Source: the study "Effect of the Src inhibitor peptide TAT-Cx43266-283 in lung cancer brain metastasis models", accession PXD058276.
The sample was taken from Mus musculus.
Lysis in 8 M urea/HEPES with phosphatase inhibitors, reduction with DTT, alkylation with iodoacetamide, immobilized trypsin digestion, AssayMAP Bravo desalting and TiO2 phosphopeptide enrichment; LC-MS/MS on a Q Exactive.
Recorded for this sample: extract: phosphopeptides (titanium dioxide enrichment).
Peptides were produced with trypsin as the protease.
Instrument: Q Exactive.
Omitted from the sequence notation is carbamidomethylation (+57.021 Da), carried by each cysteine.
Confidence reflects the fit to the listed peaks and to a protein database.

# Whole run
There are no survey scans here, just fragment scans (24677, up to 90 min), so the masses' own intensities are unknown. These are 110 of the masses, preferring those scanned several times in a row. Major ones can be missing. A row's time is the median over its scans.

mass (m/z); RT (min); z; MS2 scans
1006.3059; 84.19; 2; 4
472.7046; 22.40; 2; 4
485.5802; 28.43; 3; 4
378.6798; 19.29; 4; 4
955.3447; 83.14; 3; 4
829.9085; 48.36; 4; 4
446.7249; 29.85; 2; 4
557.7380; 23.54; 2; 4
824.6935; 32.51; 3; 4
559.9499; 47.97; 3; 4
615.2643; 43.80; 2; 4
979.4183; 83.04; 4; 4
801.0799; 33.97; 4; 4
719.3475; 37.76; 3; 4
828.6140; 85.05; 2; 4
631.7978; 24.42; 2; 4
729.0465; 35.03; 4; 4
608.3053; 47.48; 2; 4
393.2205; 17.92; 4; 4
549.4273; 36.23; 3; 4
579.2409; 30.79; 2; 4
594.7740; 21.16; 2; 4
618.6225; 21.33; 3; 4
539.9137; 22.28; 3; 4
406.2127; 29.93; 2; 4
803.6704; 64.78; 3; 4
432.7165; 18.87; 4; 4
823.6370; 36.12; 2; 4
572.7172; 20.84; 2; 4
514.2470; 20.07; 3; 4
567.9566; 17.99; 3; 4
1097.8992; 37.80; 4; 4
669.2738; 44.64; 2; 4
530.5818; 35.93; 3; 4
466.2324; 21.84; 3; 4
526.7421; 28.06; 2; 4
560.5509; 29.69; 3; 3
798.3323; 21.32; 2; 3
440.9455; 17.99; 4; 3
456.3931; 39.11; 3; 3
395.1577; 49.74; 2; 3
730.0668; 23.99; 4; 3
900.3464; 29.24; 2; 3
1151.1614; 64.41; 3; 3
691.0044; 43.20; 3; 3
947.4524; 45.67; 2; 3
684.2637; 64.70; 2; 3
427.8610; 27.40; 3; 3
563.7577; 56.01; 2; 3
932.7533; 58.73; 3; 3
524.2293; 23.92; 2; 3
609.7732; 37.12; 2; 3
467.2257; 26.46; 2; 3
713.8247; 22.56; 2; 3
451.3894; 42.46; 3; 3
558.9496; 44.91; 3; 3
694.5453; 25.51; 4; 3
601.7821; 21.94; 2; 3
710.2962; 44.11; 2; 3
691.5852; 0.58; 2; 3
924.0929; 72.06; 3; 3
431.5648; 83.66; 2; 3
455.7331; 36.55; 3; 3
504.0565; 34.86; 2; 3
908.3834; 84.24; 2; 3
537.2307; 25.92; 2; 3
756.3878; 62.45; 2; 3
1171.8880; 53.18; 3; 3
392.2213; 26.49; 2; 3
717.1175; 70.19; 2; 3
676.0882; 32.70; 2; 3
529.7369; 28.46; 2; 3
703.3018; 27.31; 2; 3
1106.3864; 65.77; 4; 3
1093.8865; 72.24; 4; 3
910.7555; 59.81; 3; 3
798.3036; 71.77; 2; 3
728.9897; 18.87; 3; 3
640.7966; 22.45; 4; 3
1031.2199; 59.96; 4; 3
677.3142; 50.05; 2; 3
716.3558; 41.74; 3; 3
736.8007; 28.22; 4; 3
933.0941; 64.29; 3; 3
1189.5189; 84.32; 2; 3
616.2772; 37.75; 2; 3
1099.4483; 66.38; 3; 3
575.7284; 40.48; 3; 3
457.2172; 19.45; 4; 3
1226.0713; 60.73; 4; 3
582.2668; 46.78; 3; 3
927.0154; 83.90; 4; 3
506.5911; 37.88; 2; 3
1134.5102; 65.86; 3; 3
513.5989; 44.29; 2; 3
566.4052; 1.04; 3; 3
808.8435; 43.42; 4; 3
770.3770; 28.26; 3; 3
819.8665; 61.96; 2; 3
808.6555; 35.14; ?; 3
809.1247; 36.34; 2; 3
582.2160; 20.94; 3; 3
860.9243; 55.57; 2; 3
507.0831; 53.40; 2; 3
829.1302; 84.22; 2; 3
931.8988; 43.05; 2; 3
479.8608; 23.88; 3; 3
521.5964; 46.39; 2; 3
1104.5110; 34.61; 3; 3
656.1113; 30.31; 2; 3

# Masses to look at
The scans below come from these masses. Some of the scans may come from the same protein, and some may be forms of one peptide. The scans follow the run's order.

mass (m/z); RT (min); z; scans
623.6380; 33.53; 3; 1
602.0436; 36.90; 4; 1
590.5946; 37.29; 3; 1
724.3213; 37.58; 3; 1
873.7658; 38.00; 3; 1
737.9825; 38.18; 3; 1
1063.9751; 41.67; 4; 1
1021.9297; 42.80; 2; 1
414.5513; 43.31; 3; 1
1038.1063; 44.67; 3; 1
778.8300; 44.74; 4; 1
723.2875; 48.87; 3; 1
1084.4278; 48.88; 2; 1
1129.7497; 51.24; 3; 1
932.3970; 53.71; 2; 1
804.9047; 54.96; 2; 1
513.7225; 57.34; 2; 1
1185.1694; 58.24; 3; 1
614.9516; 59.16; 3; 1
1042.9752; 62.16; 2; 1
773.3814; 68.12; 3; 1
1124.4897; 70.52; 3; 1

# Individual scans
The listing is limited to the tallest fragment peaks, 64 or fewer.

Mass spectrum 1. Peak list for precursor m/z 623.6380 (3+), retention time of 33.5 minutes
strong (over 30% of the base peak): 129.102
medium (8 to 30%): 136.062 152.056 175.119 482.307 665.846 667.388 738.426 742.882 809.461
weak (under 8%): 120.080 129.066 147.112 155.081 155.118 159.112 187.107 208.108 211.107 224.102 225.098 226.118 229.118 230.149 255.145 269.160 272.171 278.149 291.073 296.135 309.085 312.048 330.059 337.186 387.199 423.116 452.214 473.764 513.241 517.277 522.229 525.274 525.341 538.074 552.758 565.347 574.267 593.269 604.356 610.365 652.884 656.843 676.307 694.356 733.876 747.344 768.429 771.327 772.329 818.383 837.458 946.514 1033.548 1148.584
Annotation:
y1	175.119
y2	272.171
y4	482.307
y5	610.365
y6	667.388
y7	738.426
y8	809.461
y9	946.514
y9²⁺	473.764
y10	1033.548
y10²⁺	517.277
y11	1148.584
y2-NH3	255.145
y13-H3PO4²⁺	665.846
y14-H3PO4²⁺	694.356
y15-H3PO4²⁺	742.882
b3-H2O	269.160
SHA internal	296.135
Peptide candidates:
1. GTKPGS(ph)LDSHAAGQPLPR, probability 0.99
From: 1-phosphatidylinositol 4,5-bisphosphate phosphodiesterase eta-2 (Plch2, A2AP18)

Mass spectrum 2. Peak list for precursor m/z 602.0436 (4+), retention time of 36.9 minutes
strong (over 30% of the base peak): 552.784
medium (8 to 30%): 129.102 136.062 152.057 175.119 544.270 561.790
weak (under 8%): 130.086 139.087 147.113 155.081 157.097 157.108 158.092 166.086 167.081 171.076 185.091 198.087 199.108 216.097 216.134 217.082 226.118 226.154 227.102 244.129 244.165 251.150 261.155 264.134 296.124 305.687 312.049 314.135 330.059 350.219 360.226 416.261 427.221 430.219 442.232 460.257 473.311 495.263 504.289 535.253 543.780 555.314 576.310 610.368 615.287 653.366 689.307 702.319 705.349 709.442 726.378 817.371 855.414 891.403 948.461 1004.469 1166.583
Annotation:
y1	147.113
y2	261.155
y3	360.226
y4	473.311
y5	610.368
y5²⁺	305.687
y6	709.442
b2	226.154
b3²⁺	157.097
b4	442.232
b5	555.314
b7	726.378
b8	855.414
y1-H2O	129.102
y1-NH3	130.086
y2-NH3	244.129
y10-H3PO4	1166.583
Peptide candidates:
1. KPSELNGEASKS(ph)QEMVHLVNK, probability 0.55
2. KPSELNGEAS(ph)KSQEMVHLVNK, probability 0.40
Same sequence; the site is what is uncertain.
From: CD44 antigen (Cd44, P15379)

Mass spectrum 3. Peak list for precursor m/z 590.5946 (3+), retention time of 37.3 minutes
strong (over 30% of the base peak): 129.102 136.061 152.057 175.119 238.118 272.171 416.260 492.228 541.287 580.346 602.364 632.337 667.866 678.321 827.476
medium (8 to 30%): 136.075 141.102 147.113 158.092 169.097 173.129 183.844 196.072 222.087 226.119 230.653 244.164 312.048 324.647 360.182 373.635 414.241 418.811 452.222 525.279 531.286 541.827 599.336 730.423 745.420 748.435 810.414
Annotation:
y1	175.119
y3	416.260
y5	602.364
y6	730.423
y7	827.476
y7²⁺	414.241
y9²⁺	541.827
y10²⁺	599.336
y11²⁺	667.866
y1-NH3	158.092
b6-H3PO4²⁺	373.635
Peptide candidates:
1. S(ph)TS(ph)HDRVPQSVQIR, probability 0.60
2. S(ph)T(ph)SHDRVPQSVQIR, probability 0.25
3. ST(ph)S(ph)HDRVPQSVQIR, probability 0.10
Same sequence; the site is what is uncertain.
From: Rho GTPase-activating protein 21 (Arhgap21, Q6DFV3)

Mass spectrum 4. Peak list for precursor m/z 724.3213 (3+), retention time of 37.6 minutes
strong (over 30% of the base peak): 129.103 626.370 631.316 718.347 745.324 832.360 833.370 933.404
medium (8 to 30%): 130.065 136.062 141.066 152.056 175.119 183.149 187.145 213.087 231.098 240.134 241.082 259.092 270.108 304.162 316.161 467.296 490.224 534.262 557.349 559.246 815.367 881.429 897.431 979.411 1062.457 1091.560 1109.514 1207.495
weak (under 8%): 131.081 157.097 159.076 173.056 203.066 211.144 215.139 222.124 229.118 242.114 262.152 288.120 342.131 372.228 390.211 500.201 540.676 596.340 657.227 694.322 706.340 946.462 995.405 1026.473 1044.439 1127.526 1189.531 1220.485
Annotation:
y1	175.119
y2	262.152
y3	390.211
y5	534.262
y6	631.316
y6²⁺	316.161
y7	718.347
y8	833.370
y9	946.462
b6	694.322
b9	995.405
y8-H2O	815.367
b2-NH3	211.144
b5-H3PO4	467.296
b6-H3PO4	596.340
b9-H3PO4	897.431
b10-H3PO4	1026.473
b11-H3PO4	1127.526
b11-H2O	1207.495
SPG internal	242.114
Peptide candidates:
1. KVAS(ph)VEEGDETLDSPGSQSR, probability 0.99
From: 1-phosphatidylinositol 4,5-bisphosphate phosphodiesterase eta-2 (Plch2, A2AP18)

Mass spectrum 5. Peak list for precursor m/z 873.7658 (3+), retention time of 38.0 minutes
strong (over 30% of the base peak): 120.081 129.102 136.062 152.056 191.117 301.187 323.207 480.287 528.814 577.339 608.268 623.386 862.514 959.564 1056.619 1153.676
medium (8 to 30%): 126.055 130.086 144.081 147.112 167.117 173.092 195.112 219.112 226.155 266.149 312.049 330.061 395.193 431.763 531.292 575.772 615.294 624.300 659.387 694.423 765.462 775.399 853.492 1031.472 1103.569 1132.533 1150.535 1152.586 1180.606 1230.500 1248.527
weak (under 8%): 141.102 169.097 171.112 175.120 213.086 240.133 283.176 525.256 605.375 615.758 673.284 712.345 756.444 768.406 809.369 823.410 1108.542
Annotation:
y1	147.112
y3	301.187
y6	623.386
y7	694.423
y8	765.462
y9	862.514
y9²⁺	431.763
y10	959.564
y10²⁺	480.287
y11	1056.619
y11²⁺	528.814
y12	1153.676
y12²⁺	577.339
b2	219.112
y1-H2O	129.102
y1-NH3	130.086
y3-H2O	283.176
y23-H3PO4²⁺	1103.569
a2	191.117
AP-CO internal	141.102
PP-CO internal	167.117
AP internal	169.097
PP internal	195.112
PK internal	226.155
PAA internal	240.133
APP internal	266.149
PPK internal	323.207
PPAE internal	395.193
PPPPAA internal	531.292
imm F	120.081
Peptide candidates:
1. FAPPAESGS(ph)PSKETPPPPAAPPKPGK, probability 0.45
2. FAPPAESGSPS(ph)KETPPPPAAPPKPGK, probability 0.15
3. FAPPAESGSPSKET(ph)PPPPAAPPKPGK, probability 0.15
4. FAPPAES(ph)GSPSKETPPPPAAPPKPGK, probability 0.10
Same sequence; the site is what is uncertain.
From: Ras association (RalGDS/AF-6) and pleckstrin homology domains 1 (Raph1, F2Z3U3)

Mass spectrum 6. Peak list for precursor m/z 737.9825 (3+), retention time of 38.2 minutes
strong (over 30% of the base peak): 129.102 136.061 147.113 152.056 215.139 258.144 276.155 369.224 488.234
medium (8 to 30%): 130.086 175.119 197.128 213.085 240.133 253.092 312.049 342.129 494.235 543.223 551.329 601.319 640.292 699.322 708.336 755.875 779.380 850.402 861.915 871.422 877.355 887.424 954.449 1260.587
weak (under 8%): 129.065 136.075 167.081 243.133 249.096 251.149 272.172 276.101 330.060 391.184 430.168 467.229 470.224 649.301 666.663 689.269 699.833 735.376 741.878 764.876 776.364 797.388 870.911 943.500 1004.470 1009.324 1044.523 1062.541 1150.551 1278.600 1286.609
Annotation:
y1	147.113
y2	276.155
y3	391.184
y4	488.234
y5	601.319
y8	954.449
b2	243.133
y1-H2O	129.102
y1-NH3	130.086
y2-H2O	258.144
y4-H2O	470.224
b7-H3PO4	797.388
b7-H2O	877.355
a2	215.139
PD internal	213.085
HL internal	251.149
PDE internal	342.129
Peptide candidates:
1. EIS(ph)QSRNPS(ph)VSEHLPDEK, probability 0.45
2. EISQS(ph)RNPS(ph)VSEHLPDEK, probability 0.30
3. EIS(ph)QS(ph)RNPSVSEHLPDEK, probability 0.15
Same sequence; the site is what is uncertain.
From: Pericentriolar material 1 protein (Pcm1, Q9R0L6)

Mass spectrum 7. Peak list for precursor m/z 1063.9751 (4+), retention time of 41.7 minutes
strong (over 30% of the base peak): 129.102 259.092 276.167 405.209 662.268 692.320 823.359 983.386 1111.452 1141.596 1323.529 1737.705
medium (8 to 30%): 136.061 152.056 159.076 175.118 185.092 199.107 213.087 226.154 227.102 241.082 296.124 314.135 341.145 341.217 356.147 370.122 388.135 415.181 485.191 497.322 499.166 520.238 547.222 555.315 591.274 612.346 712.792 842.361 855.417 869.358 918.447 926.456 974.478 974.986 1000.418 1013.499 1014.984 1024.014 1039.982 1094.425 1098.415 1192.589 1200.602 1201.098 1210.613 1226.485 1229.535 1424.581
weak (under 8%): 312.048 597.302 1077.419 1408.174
Annotation:
y1	175.118
y2	276.167
y3	405.209
y4	520.238
y5	591.274
y6	692.320
y7	823.359
y8	983.386
y9	1111.452
y10	1226.485
y11	1323.529
y11²⁺	662.268
y12	1424.581
y12²⁺	712.792
y15	1737.705
y15²⁺	869.358
y21²⁺	1229.535
b2	226.154
b5	555.315
b8	855.417
b9	926.456
b10	1013.499
b11	1141.596
y9-NH3	1094.425
y9-H2O²⁺	547.222
b12-H3PO4	1210.613
b18-H3PO4²⁺	974.478
b19-H3PO4²⁺	1024.014
AS internal	159.076
PS internal	185.092
TP internal	199.107
PD internal	213.087
EP internal	227.102
PSE-H2O internal	296.124
PSE internal	314.135
PDQ internal	341.145
PSET internal	415.181
b18-H3PO4²⁺+i	974.986
Peptide candidates:
1. KPSELNGEASKS(ph)QEMVHLVNKEPSETPDQCMTADETR, probability 0.85
2. KPSELNGEAS(ph)KSQEMVHLVNKEPSETPDQCMTADETR, probability 0.15
Same sequence; the site is what is uncertain.
From: CD44 antigen (Cd44, P15379)

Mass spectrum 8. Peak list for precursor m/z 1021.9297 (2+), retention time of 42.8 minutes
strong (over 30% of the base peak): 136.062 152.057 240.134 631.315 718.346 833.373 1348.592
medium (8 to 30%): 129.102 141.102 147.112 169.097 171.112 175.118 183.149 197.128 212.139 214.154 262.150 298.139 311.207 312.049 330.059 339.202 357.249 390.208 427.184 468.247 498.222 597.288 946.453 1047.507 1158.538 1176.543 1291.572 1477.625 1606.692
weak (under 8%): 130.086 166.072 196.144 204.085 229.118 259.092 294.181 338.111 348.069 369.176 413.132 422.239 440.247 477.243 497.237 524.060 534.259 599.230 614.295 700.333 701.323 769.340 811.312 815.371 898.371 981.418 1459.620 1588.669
Against scan 4, this peptide measures about 128.10 Da lighter. Shared peaks include that scan's y1, y2, y3, y5, y6, y7, y8 and y9.
Annotation:
y1	175.118
y2	262.150
y3	390.208
y4	477.243
y5	534.259
y6	631.315
y7	718.346
y8	833.373
y9	946.453
y10	1047.507
y11	1176.543
y12	1291.572
y13	1348.592
y14	1477.625
y15	1606.692
b2	171.112
b3	338.111
y7-H2O	700.333
y7-NH3	701.323
y11-H2O	1158.538
y14-H2O	1459.620
y15-H2O	1588.669
b3-H3PO4	240.134
b4-H3PO4	339.202
b5-H3PO4	468.247
b6-H3PO4	597.288
b8-H3PO4	769.340
b9-H3PO4	898.371
VE internal	229.118
EE internal	259.092
Peptide candidates:
1. VAS(ph)VEEGDETLDSPGSQSR, probability 0.99
From: 1-phosphatidylinositol 4,5-bisphosphate phosphodiesterase eta-2 (Plch2, A2AP18)

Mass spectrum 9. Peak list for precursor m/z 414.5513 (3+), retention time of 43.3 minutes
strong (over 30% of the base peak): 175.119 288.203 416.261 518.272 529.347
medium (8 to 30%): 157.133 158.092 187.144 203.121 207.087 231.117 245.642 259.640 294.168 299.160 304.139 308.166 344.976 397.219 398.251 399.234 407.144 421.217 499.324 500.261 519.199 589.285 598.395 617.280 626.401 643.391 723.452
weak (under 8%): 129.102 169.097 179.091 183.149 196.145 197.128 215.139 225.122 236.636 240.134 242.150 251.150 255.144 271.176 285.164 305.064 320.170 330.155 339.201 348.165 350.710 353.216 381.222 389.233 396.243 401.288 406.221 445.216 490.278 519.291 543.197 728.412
Annotation:
y1	175.119
y2	288.203
y3	416.261
y4	529.347
y5	626.401
y6	723.452
b2	215.139
b4	519.199
y1-NH3	158.092
y2-NH3	271.176
y3-H2O	398.251
y3-NH3	399.234
b2-H2O	197.128
b4-H3PO4	421.217
b5-H3PO4	518.272
b5-H3PO4²⁺	259.640
b6-H3PO4²⁺	308.166
b7-H3PO4	728.412
a2	187.144
LQ internal	242.150
LH internal	251.150
HS(ph) internal	305.064
PLQ internal	339.201
Peptide candidates:
1. TLHS(ph)PPLQLR, probability 0.85
2. T(ph)LHSPPLQLR, probability 0.15
Same sequence; the site is what is uncertain.
From: Inositol hexakisphosphate and diphosphoinositol-pentakisphosphate kinase 1 (Ppip5k1, A2ARP1)

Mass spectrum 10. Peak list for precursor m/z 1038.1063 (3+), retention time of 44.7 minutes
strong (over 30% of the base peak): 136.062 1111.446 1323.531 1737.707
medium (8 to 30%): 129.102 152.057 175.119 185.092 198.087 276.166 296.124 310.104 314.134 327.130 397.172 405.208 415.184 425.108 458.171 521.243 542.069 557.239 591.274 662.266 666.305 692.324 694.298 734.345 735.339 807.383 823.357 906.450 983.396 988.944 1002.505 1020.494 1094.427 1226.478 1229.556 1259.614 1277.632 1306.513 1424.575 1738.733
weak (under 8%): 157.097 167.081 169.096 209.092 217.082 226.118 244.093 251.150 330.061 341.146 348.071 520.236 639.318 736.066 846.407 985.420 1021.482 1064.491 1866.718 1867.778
Compared with scan 7, the neutral mass is about 1140.57 Da lighter. Shared peaks include that scan's y8, y9, y10, y11, y11²⁺, y12, y15 and y21²⁺.
Annotation:
y1	175.119
y2	276.166
y3	405.208
y4	520.236
y5	591.274
y6	692.324
y7	823.357
y8	983.396
y9	1111.446
y10	1226.478
y11	1323.531
y11²⁺	662.266
y12	1424.575
y15	1737.707
y21²⁺	1229.556
b3	425.108
y9-NH3	1094.427
y11-NH3	1306.513
b2-H3PO4	198.087
b3-H3PO4	327.130
b4-H3PO4	458.171
b5-H3PO4	557.239
b6-H3PO4	694.298
b7-H3PO4	807.383
b8-H3PO4	906.450
b9-H3PO4	1020.494
b11-H3PO4	1277.632
b11-H3PO4²⁺	639.318
b15-H3PO4²⁺	846.407
PS-CO internal	157.097
PS-H2O internal	167.081
PS internal	185.092
SE internal	217.082
DQ internal	244.093
HL internal	251.150
EPS-H2O internal	296.124
EPS internal	314.134
PDQ internal	341.146
PSET internal	415.184
Peptide candidates:
1. S(ph)QEMVHLVNKEPSETPDQCMTADETR, probability 0.99
From: CD44 antigen (Cd44, P15379)

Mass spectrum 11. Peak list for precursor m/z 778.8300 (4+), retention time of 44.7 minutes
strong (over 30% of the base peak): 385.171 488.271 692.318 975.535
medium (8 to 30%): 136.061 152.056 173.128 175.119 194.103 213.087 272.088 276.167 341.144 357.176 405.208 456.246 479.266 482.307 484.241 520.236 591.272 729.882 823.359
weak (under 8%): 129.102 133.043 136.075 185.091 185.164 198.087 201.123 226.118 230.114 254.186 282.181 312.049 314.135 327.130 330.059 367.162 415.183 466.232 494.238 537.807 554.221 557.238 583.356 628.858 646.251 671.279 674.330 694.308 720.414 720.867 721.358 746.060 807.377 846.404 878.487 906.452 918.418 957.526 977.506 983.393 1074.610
Same neutral mass as scan 10, at another charge and at about the same time. Shared peaks include scan 10's y1, y2, y3, y4, y5, y6, y7 and y8.
Annotation:
y1	175.119
y2	276.167
y3	405.208
y4	520.236
y5	591.272
y6	692.318
y7	823.359
y8	983.393
y3-H2O²⁺	194.103
b2-H3PO4	198.087
b3-H3PO4	327.130
b5-H3PO4	557.238
b7-H3PO4	807.377
b8-H3PO4	906.452
b15-H3PO4²⁺	846.404
EPS internal	314.135
PDQ internal	341.144
PSET internal	415.183
imm C(cam)	133.043
Peptide candidates:
1. S(ph)QEMVHLVNKEPSETPDQCMTADETR, probability 0.98
From: CD44 antigen (Cd44, P15379)

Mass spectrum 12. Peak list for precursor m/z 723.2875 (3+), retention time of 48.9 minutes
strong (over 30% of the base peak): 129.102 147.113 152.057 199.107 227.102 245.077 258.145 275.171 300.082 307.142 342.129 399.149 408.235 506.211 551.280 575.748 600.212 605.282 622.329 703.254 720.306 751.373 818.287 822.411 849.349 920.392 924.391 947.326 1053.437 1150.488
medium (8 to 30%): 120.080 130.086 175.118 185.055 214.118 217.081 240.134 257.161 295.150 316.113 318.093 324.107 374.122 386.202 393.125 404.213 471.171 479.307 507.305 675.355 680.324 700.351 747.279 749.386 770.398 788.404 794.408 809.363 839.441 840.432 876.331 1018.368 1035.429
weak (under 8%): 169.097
Annotation:
y1	147.113
y2	275.171
y3	404.213
y4	551.280
y5	680.324
y6	809.363
y7	924.391
y8	1053.437
y9	1150.488
y9²⁺	575.748
b2	324.107
b5	703.254
b6	818.287
b7	947.326
b8	1018.368
y1-H2O	129.102
y1-NH3	130.086
y2-H2O	257.161
y2-NH3	258.145
y3-H2O	386.202
y8-H2O	1035.429
b3-H3PO4	393.125
b4-H3PO4	506.211
b5-H3PO4	605.282
b6-H3PO4	720.306
b7-H3PO4	849.349
b8-H3PO4	920.392
AP internal	169.097
PE-CO internal	199.107
DE-CO internal	217.081
PE internal	227.102
DE internal	245.077
DEA internal	316.113
PED internal	342.129
EDE internal	374.122
PEDE internal	471.171
PEDEE internal	600.212
PEDEEF internal	747.279
imm F	120.080
Peptide candidates:
1. RS(ph)S(ph)LVDEAPEDEEFEQK, probability 0.99
From: Pericentriolar material 1 protein (Pcm1, Q9R0L6)

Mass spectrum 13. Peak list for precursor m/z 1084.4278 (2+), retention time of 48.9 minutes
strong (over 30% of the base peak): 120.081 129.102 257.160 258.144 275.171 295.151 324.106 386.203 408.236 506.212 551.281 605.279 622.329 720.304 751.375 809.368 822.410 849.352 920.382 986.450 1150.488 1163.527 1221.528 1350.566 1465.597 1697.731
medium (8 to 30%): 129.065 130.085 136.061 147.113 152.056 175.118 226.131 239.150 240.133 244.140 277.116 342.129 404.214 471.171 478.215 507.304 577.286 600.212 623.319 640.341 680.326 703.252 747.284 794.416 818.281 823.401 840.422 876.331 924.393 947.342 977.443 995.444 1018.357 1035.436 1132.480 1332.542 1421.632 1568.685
The same neutral mass as scan 12, in a different charge state and at about the same time. The peaks in common include scan 12's y1, y2, y3, y4, y5, y6, y7 and y9.
Annotation:
y1	147.113
y2	275.171
y3	404.214
y4	551.281
y5	680.326
y6	809.368
y7	924.393
y9	1150.488
y10	1221.528
y11	1350.566
y12	1465.597
b2	324.106
b5	703.252
b6	818.281
b8	1018.357
y1-H2O	129.102
y1-NH3	130.085
y2-H2O	257.160
y2-NH3	258.144
y3-H2O	386.203
y9-H2O	1132.480
y11-H2O	1332.542
b2-H3PO4	226.131
b4-H3PO4	506.212
b5-H3PO4	605.279
b6-H3PO4	720.304
b7-H3PO4	849.352
b8-H3PO4	920.382
parent-H3PO4²⁺	1035.436
EF internal	277.116
PED internal	342.129
PEDE internal	471.171
PEDEE internal	600.212
PEDEEF internal	747.284
imm F	120.081
Peptide candidates:
1. RS(ph)S(ph)LVDEAPEDEEFEQK, probability 0.99
From: Pericentriolar material 1 protein (Pcm1, Q9R0L6)

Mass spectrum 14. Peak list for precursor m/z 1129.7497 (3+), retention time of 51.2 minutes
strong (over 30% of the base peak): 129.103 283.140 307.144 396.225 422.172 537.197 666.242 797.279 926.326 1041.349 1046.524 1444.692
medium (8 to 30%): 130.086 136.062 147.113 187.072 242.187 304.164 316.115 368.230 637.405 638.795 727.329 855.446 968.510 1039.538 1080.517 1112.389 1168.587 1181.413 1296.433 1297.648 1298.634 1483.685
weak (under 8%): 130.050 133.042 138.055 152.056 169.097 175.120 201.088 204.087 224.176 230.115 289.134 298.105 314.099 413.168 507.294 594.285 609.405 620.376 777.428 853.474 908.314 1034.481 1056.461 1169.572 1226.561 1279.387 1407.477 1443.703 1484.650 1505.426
Annotation:
y1	147.113
y2	307.144
y3	422.172
y4	537.197
y5	666.242
y6	797.279
y7	926.326
y8	1041.349
y9	1112.389
y10	1279.387
b2	242.187
b6	637.405
b8	853.474
b9	968.510
b10	1039.538
b11	1168.587
b14	1483.685
y1-H2O	129.103
y1-NH3	130.086
y2-H2O	289.134
y7-H2O	908.314
y10-H3PO4	1181.413
y11-H3PO4	1296.433
y12-H2O	1505.426
b2-H2O	224.176
b5-NH3	507.294
b6-NH3	620.376
a6	609.405
PA internal	169.097
DA internal	187.072
AE internal	201.088
PAN internal	283.140
EDA-H2O internal	298.105
EDA internal	316.115
LPAN internal	396.225
imm C(cam)	133.042
Peptide candidates:
1. KLPANISEDAEEGEVS(ph)DEDS(ph)ADEMEDDCK, probability 0.99
From: 1-phosphatidylinositol 4,5-bisphosphate phosphodiesterase eta-2 (Plch2, A2AP18)

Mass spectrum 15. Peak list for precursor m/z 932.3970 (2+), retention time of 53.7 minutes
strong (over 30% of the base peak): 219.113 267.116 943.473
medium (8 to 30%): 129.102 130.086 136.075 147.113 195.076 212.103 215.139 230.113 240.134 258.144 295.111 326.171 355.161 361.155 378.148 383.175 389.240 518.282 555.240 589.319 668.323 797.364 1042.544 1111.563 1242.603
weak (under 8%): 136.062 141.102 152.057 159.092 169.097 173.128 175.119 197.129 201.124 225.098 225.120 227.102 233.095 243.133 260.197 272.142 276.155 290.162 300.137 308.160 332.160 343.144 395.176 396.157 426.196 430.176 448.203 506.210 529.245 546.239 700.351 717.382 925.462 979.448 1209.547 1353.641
Annotation:
y1	147.113
y2	276.155
y3	389.240
y4	518.282
y5	589.319
y6	717.382
y8	943.473
y9	1042.544
y10	1209.547
b2	295.111
b3	396.157
y1-H2O	129.102
y1-NH3	130.086
y2-H2O	258.144
y6-NH3	700.351
y8-H2O	925.462
y10-H3PO4	1111.563
y11-H3PO4	1242.603
b3-H2O	378.148
b4-H2O	506.210
a2	267.116
VP internal	197.129
TQ-H2O internal	212.103
EL-CO internal	215.139
PE internal	227.102
TQ internal	230.113
MT internal	233.095
EL internal	243.133
VPE-H2O internal	308.160
VPE internal	326.171
MTQ-H2O internal	343.144
PEQ internal	355.161
MTQ internal	361.155
PEQA internal	426.196
PEQAE internal	555.240
PEQAEL internal	668.323
imm Y	136.075
Peptide candidates:
1. YMTQMS(ph)VPEQAELEK, probability 0.99
From: Pericentriolar material 1 protein (Pcm1, Q9R0L6)

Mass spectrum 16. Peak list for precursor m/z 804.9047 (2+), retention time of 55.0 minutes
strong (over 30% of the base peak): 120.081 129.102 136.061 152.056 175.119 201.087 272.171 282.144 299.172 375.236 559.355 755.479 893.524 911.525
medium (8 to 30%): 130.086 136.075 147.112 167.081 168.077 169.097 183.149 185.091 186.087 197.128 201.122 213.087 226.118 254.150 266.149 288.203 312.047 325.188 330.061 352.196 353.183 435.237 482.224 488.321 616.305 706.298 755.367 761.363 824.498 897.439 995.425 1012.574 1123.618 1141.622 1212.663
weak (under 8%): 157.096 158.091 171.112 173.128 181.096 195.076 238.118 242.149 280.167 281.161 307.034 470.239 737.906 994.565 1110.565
Annotation:
y1	175.119
y2	288.203
y3	375.236
y4	488.321
y5	559.355
y7	755.479
y10	1110.565
b2	186.087
b3	299.172
y8-H3PO4	824.498
y9-H3PO4	911.525
y10-H3PO4	1012.574
y11-H3PO4	1141.622
y12-H3PO4	1212.663
b2-H2O	168.077
b3-H2O	281.161
b3-NH3	282.144
b4-H2O	352.196
b4-NH3	353.183
b5-NH3	482.224
a2	158.091
GL internal	171.112
IS-CO internal	173.128
PV internal	197.128
AE internal	201.087
IS internal	201.122
GLA internal	242.149
Peptide candidates:
1. QGLAETSS(ph)PVAISLR, probability 0.98
From: Pericentriolar material 1 protein (Pcm1, Q9R0L6)

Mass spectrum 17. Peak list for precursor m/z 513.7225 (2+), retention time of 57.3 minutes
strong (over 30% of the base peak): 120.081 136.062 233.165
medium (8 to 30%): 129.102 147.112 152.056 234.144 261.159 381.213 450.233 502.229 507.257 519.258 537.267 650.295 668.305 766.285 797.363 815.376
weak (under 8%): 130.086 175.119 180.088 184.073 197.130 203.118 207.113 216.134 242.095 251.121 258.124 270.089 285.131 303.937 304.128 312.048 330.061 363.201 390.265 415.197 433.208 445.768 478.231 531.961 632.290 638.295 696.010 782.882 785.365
Annotation:
y1	147.112
y2	234.144
y3	381.213
y6	766.285
b2	261.159
y1-H2O	129.102
y1-NH3	130.086
y2-H2O	216.134
y3-H2O	363.201
y4-H3PO4	450.233
y5-H3PO4	537.267
y6-H3PO4	668.305
y7-H3PO4	815.376
a2	233.165
imm F	120.081
Peptide candidates:
1. LFMSS(ph)FSK, probability 0.85
2. LFMS(ph)SFSK, probability 0.10
Same sequence; the site is what is uncertain.
From: 1-phosphatidylinositol 4,5-bisphosphate phosphodiesterase eta-2 (Plch2, A2AP18)

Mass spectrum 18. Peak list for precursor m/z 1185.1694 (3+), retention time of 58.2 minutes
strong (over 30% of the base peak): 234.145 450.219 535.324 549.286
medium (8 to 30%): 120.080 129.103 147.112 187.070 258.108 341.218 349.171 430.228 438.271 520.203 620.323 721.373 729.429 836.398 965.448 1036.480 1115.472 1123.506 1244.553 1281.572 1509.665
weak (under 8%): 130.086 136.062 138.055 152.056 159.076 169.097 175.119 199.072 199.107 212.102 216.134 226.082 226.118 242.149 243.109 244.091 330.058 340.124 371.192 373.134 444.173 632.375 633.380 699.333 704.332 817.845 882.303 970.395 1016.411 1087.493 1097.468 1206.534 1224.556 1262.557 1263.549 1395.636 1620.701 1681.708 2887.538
Annotation:
y1	147.112
y2	234.145
y3	349.171
y4	450.219
y5	549.286
y6	620.323
y7	721.373
y8	836.398
y9	965.448
y10	1036.480
y11	1123.506
y12	1224.556
y13	1281.572
y15	1509.665
b4	430.228
y1-H2O	129.103
y1-NH3	130.086
y2-H2O	216.134
y16-NH3	1620.701
b7-H3PO4	699.333
b10-H3PO4	1016.411
b12-H3PO4	1262.557
GT internal	159.076
GE internal	187.070
IQ internal	242.149
QN internal	243.109
GEA internal	258.108
ADAI internal	371.192
GEAD internal	373.134
imm F	120.080
Peptide candidates:
1. LSQTAS(ph)EDSDVFGEADAIQNNGTSAEDTAVTDSK, probability 0.60
2. LSQTASEDS(ph)DVFGEADAIQNNGTSAEDTAVTDSK, probability 0.30
Same sequence; the site is what is uncertain.
From: Myelin basic protein (Mbp, P04370)

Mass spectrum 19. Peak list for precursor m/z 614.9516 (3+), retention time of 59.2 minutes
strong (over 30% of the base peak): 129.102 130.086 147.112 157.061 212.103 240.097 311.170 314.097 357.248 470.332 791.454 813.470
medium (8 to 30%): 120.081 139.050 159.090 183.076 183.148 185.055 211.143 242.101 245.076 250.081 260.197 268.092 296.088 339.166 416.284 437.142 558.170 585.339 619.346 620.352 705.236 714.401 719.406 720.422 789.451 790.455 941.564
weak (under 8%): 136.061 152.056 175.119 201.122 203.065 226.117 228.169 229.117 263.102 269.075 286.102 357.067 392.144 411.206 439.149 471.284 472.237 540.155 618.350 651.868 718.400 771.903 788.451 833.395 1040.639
Annotation:
y1	147.112
y2	260.197
y3	357.248
y4	470.332
y6	714.401
y7	813.470
y8	941.564
y8²⁺	471.284
y9	1040.639
y11²⁺	651.868
y1-H2O	129.102
y1-NH3	130.086
y13-H2O²⁺	771.903
b2-H3PO4	185.055
b3-H3PO4	314.097
b5-H3PO4	558.170
b6-H3PO4	705.236
LP-CO internal	183.148
VE-CO internal	201.122
LP internal	211.143
VK internal	228.169
VE internal	229.117
DE internal	245.076
DF internal	263.102
EDF internal	392.144
KVED internal	472.237
imm F	120.081
Peptide candidates:
1. S(ph)DEEDFVKVEDLPLK, probability 0.99
From: Pericentriolar material 1 protein (Pcm1, Q9R0L6)

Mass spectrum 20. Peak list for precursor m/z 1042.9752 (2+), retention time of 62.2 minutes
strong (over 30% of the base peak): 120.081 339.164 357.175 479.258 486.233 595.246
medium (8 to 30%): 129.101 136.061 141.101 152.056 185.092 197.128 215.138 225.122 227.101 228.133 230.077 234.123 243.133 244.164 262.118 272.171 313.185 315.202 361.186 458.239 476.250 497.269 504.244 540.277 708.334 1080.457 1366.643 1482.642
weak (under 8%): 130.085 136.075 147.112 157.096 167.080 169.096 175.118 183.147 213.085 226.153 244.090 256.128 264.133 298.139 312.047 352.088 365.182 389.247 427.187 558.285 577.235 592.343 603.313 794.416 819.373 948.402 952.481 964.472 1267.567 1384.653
Annotation:
y1	147.112
y2	244.164
y5	595.246
y6	708.334
y9	1080.457
y13	1482.642
b2	243.133
b3	357.175
b4	504.244
b5	603.313
y1-H2O	129.101
y1-NH3	130.085
y2-H2O	226.153
y3-H3PO4	313.185
y5-H3PO4	497.269
y5-H2O	577.235
y8-NH3	948.402
y13-H3PO4	1384.653
b2-H2O	225.122
b3-H2O	339.164
b4-H2O	486.233
a2	215.138
a4	476.250
PS-CO internal	157.096
PS-H2O internal	167.080
PS internal	185.092
LN internal	228.133
NF-CO internal	234.123
DQ internal	244.090
NF internal	262.118
PSS(ph) internal	352.088
NFV internal	361.186
imm F	120.081
Peptide candidates:
1. ELNFVTDSVDQELPSS(ph)PK, probability 0.95
From: Centrosomal protein of 76 kDa (Cep76, Q0VEJ0)

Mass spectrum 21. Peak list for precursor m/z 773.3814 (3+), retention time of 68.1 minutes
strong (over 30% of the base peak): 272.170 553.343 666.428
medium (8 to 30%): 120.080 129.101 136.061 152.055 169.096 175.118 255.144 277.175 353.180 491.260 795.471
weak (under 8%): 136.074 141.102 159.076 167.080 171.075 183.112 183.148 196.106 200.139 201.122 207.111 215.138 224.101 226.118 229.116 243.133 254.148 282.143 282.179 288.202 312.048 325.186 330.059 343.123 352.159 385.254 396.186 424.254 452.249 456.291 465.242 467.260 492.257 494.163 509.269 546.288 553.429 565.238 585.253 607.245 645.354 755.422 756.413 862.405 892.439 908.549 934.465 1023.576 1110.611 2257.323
Annotation:
y1	175.118
y2	272.170
y3	385.254
y4	456.291
y5	553.343
y5²⁺	277.175
y6	666.428
y7	795.471
y8	908.549
y9	1023.576
y10	1110.611
b4	494.163
b5	607.245
y2-NH3	255.144
b2-H3PO4	171.075
b4-H3PO4	396.186
b5-H3PO4	509.269
PA-CO internal	141.102
GT internal	159.076
PA internal	169.096
LS-H2O internal	183.112
LS internal	201.122
LE-CO internal	215.138
PQ internal	226.118
DL internal	229.116
LE internal	243.133
LPA internal	282.179
Peptide candidates:
1. TS(ph)PQLSENLGTSDLELPAIPR, probability 0.90
2. T(ph)SPQLSENLGTSDLELPAIPR, probability 0.10
Same sequence; the site is what is uncertain.
From: Rho GTPase-activating protein 21 (Arhgap21, Q6DFV3)

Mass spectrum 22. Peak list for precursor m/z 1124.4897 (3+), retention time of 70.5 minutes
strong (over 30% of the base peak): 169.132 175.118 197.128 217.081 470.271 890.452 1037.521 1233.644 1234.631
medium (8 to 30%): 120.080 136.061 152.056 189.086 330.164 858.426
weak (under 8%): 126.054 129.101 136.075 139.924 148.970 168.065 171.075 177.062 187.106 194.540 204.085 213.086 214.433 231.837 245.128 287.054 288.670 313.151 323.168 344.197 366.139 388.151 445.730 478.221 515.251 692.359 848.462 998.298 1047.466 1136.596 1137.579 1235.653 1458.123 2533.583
Annotation:
y1	175.118
y4	478.221
y6	692.359
y8	890.452
y8²⁺	445.730
y9	1037.521
y10	1136.596
y11	1233.644
b2	217.081
b3	330.164
b8	858.426
a2	189.086
PV-CO internal	169.132
VS internal	187.106
PV internal	197.128
FP internal	245.128
FPV internal	344.197
imm F	120.080
Peptide candidates:
1. SELVSEGRPVETDS(ph)ES(ph)EFPVFPTTLTSDR, probability 0.40
2. SELVSEGRPVET(ph)DSES(ph)EFPVFPTTLTSDR, probability 0.25
3. SELVSEGRPVET(ph)DS(ph)ESEFPVFPTTLTSDR, probability 0.20
Same sequence; the site is what is uncertain.
From: Rho GTPase-activating protein 21 (Arhgap21, Q6DFV3)

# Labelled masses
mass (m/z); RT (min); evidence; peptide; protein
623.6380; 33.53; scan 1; GTKPGS(ph)LDSHAAGQPLPR; Plch2
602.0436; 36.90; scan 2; KPSELNGEASKS(ph)QEMVHLVNK (site uncertain); Cd44
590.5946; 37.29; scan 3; S(ph)TS(ph)HDRVPQSVQIR (site uncertain); Arhgap21
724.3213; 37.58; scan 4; KVAS(ph)VEEGDETLDSPGSQSR; Plch2
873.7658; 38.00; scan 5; FAPPAESGS(ph)PSKETPPPPAAPPKPGK (site uncertain); Raph1
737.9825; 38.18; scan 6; EIS(ph)QSRNPS(ph)VSEHLPDEK (site uncertain); Pcm1
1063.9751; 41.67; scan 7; KPSELNGEASKS(ph)QEMVHLVNKEPSETPDQCMTADETR (site uncertain); Cd44
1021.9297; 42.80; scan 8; VAS(ph)VEEGDETLDSPGSQSR; Plch2
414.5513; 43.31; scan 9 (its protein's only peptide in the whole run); TLHS(ph)PPLQLR (site uncertain); Ppip5k1 (rests on one peptide)
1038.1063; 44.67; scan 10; S(ph)QEMVHLVNKEPSETPDQCMTADETR; Cd44
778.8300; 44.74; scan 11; S(ph)QEMVHLVNKEPSETPDQCMTADETR; Cd44
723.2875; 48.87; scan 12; RS(ph)S(ph)LVDEAPEDEEFEQK; Pcm1
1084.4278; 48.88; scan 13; RS(ph)S(ph)LVDEAPEDEEFEQK; Pcm1
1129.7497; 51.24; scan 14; KLPANISEDAEEGEVS(ph)DEDS(ph)ADEMEDDCK; Plch2
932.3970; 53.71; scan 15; YMTQMS(ph)VPEQAELEK; Pcm1
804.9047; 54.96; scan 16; QGLAETSS(ph)PVAISLR; Pcm1
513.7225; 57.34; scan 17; LFMSS(ph)FSK (site uncertain); Plch2
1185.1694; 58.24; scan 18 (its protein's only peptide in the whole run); LSQTAS(ph)EDSDVFGEADAIQNNGTSAEDTAVTDSK (site uncertain); Mbp (rests on one peptide)
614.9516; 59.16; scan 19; S(ph)DEEDFVKVEDLPLK; Pcm1
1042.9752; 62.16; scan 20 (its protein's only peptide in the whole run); ELNFVTDSVDQELPSS(ph)PK; Cep76 (rests on one peptide)
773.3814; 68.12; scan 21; TS(ph)PQLSENLGTSDLELPAIPR (site uncertain); Arhgap21
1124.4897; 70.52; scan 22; SELVSEGRPVETDS(ph)ES(ph)EFPVFPTTLTSDR (site uncertain); Arhgap21

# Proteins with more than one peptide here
- Scans 1, 4, 8, 14 and 17: 5 peptides of 1-phosphatidylinositol 4,5-bisphosphate phosphodiesterase eta-2 (Plch2, A2AP18). These scans cover residues 546-574, 656-663, 673-692 and 982-999 of its 1501 residues.
- Scans 2, 7, 10 and 11: 3 peptides of CD44 antigen (Cd44, P15379). These scans cover residues 731-767 of its 778 residues.
- Scans 3, 21 and 22: 3 peptides of Rho GTPase-activating protein 21 (Arhgap21, Q6DFV3). These scans cover residues 436-449, 686-706 and 1611-1639 of its 1945 residues.
- Scans 6, 12, 13, 15, 16 and 19: 5 peptides of Pericentriolar material 1 protein (Pcm1, Q9R0L6). These scans cover residues 88-102, 376-393, 643-659, 852-866 and 1959-1973 of its 2025 residues.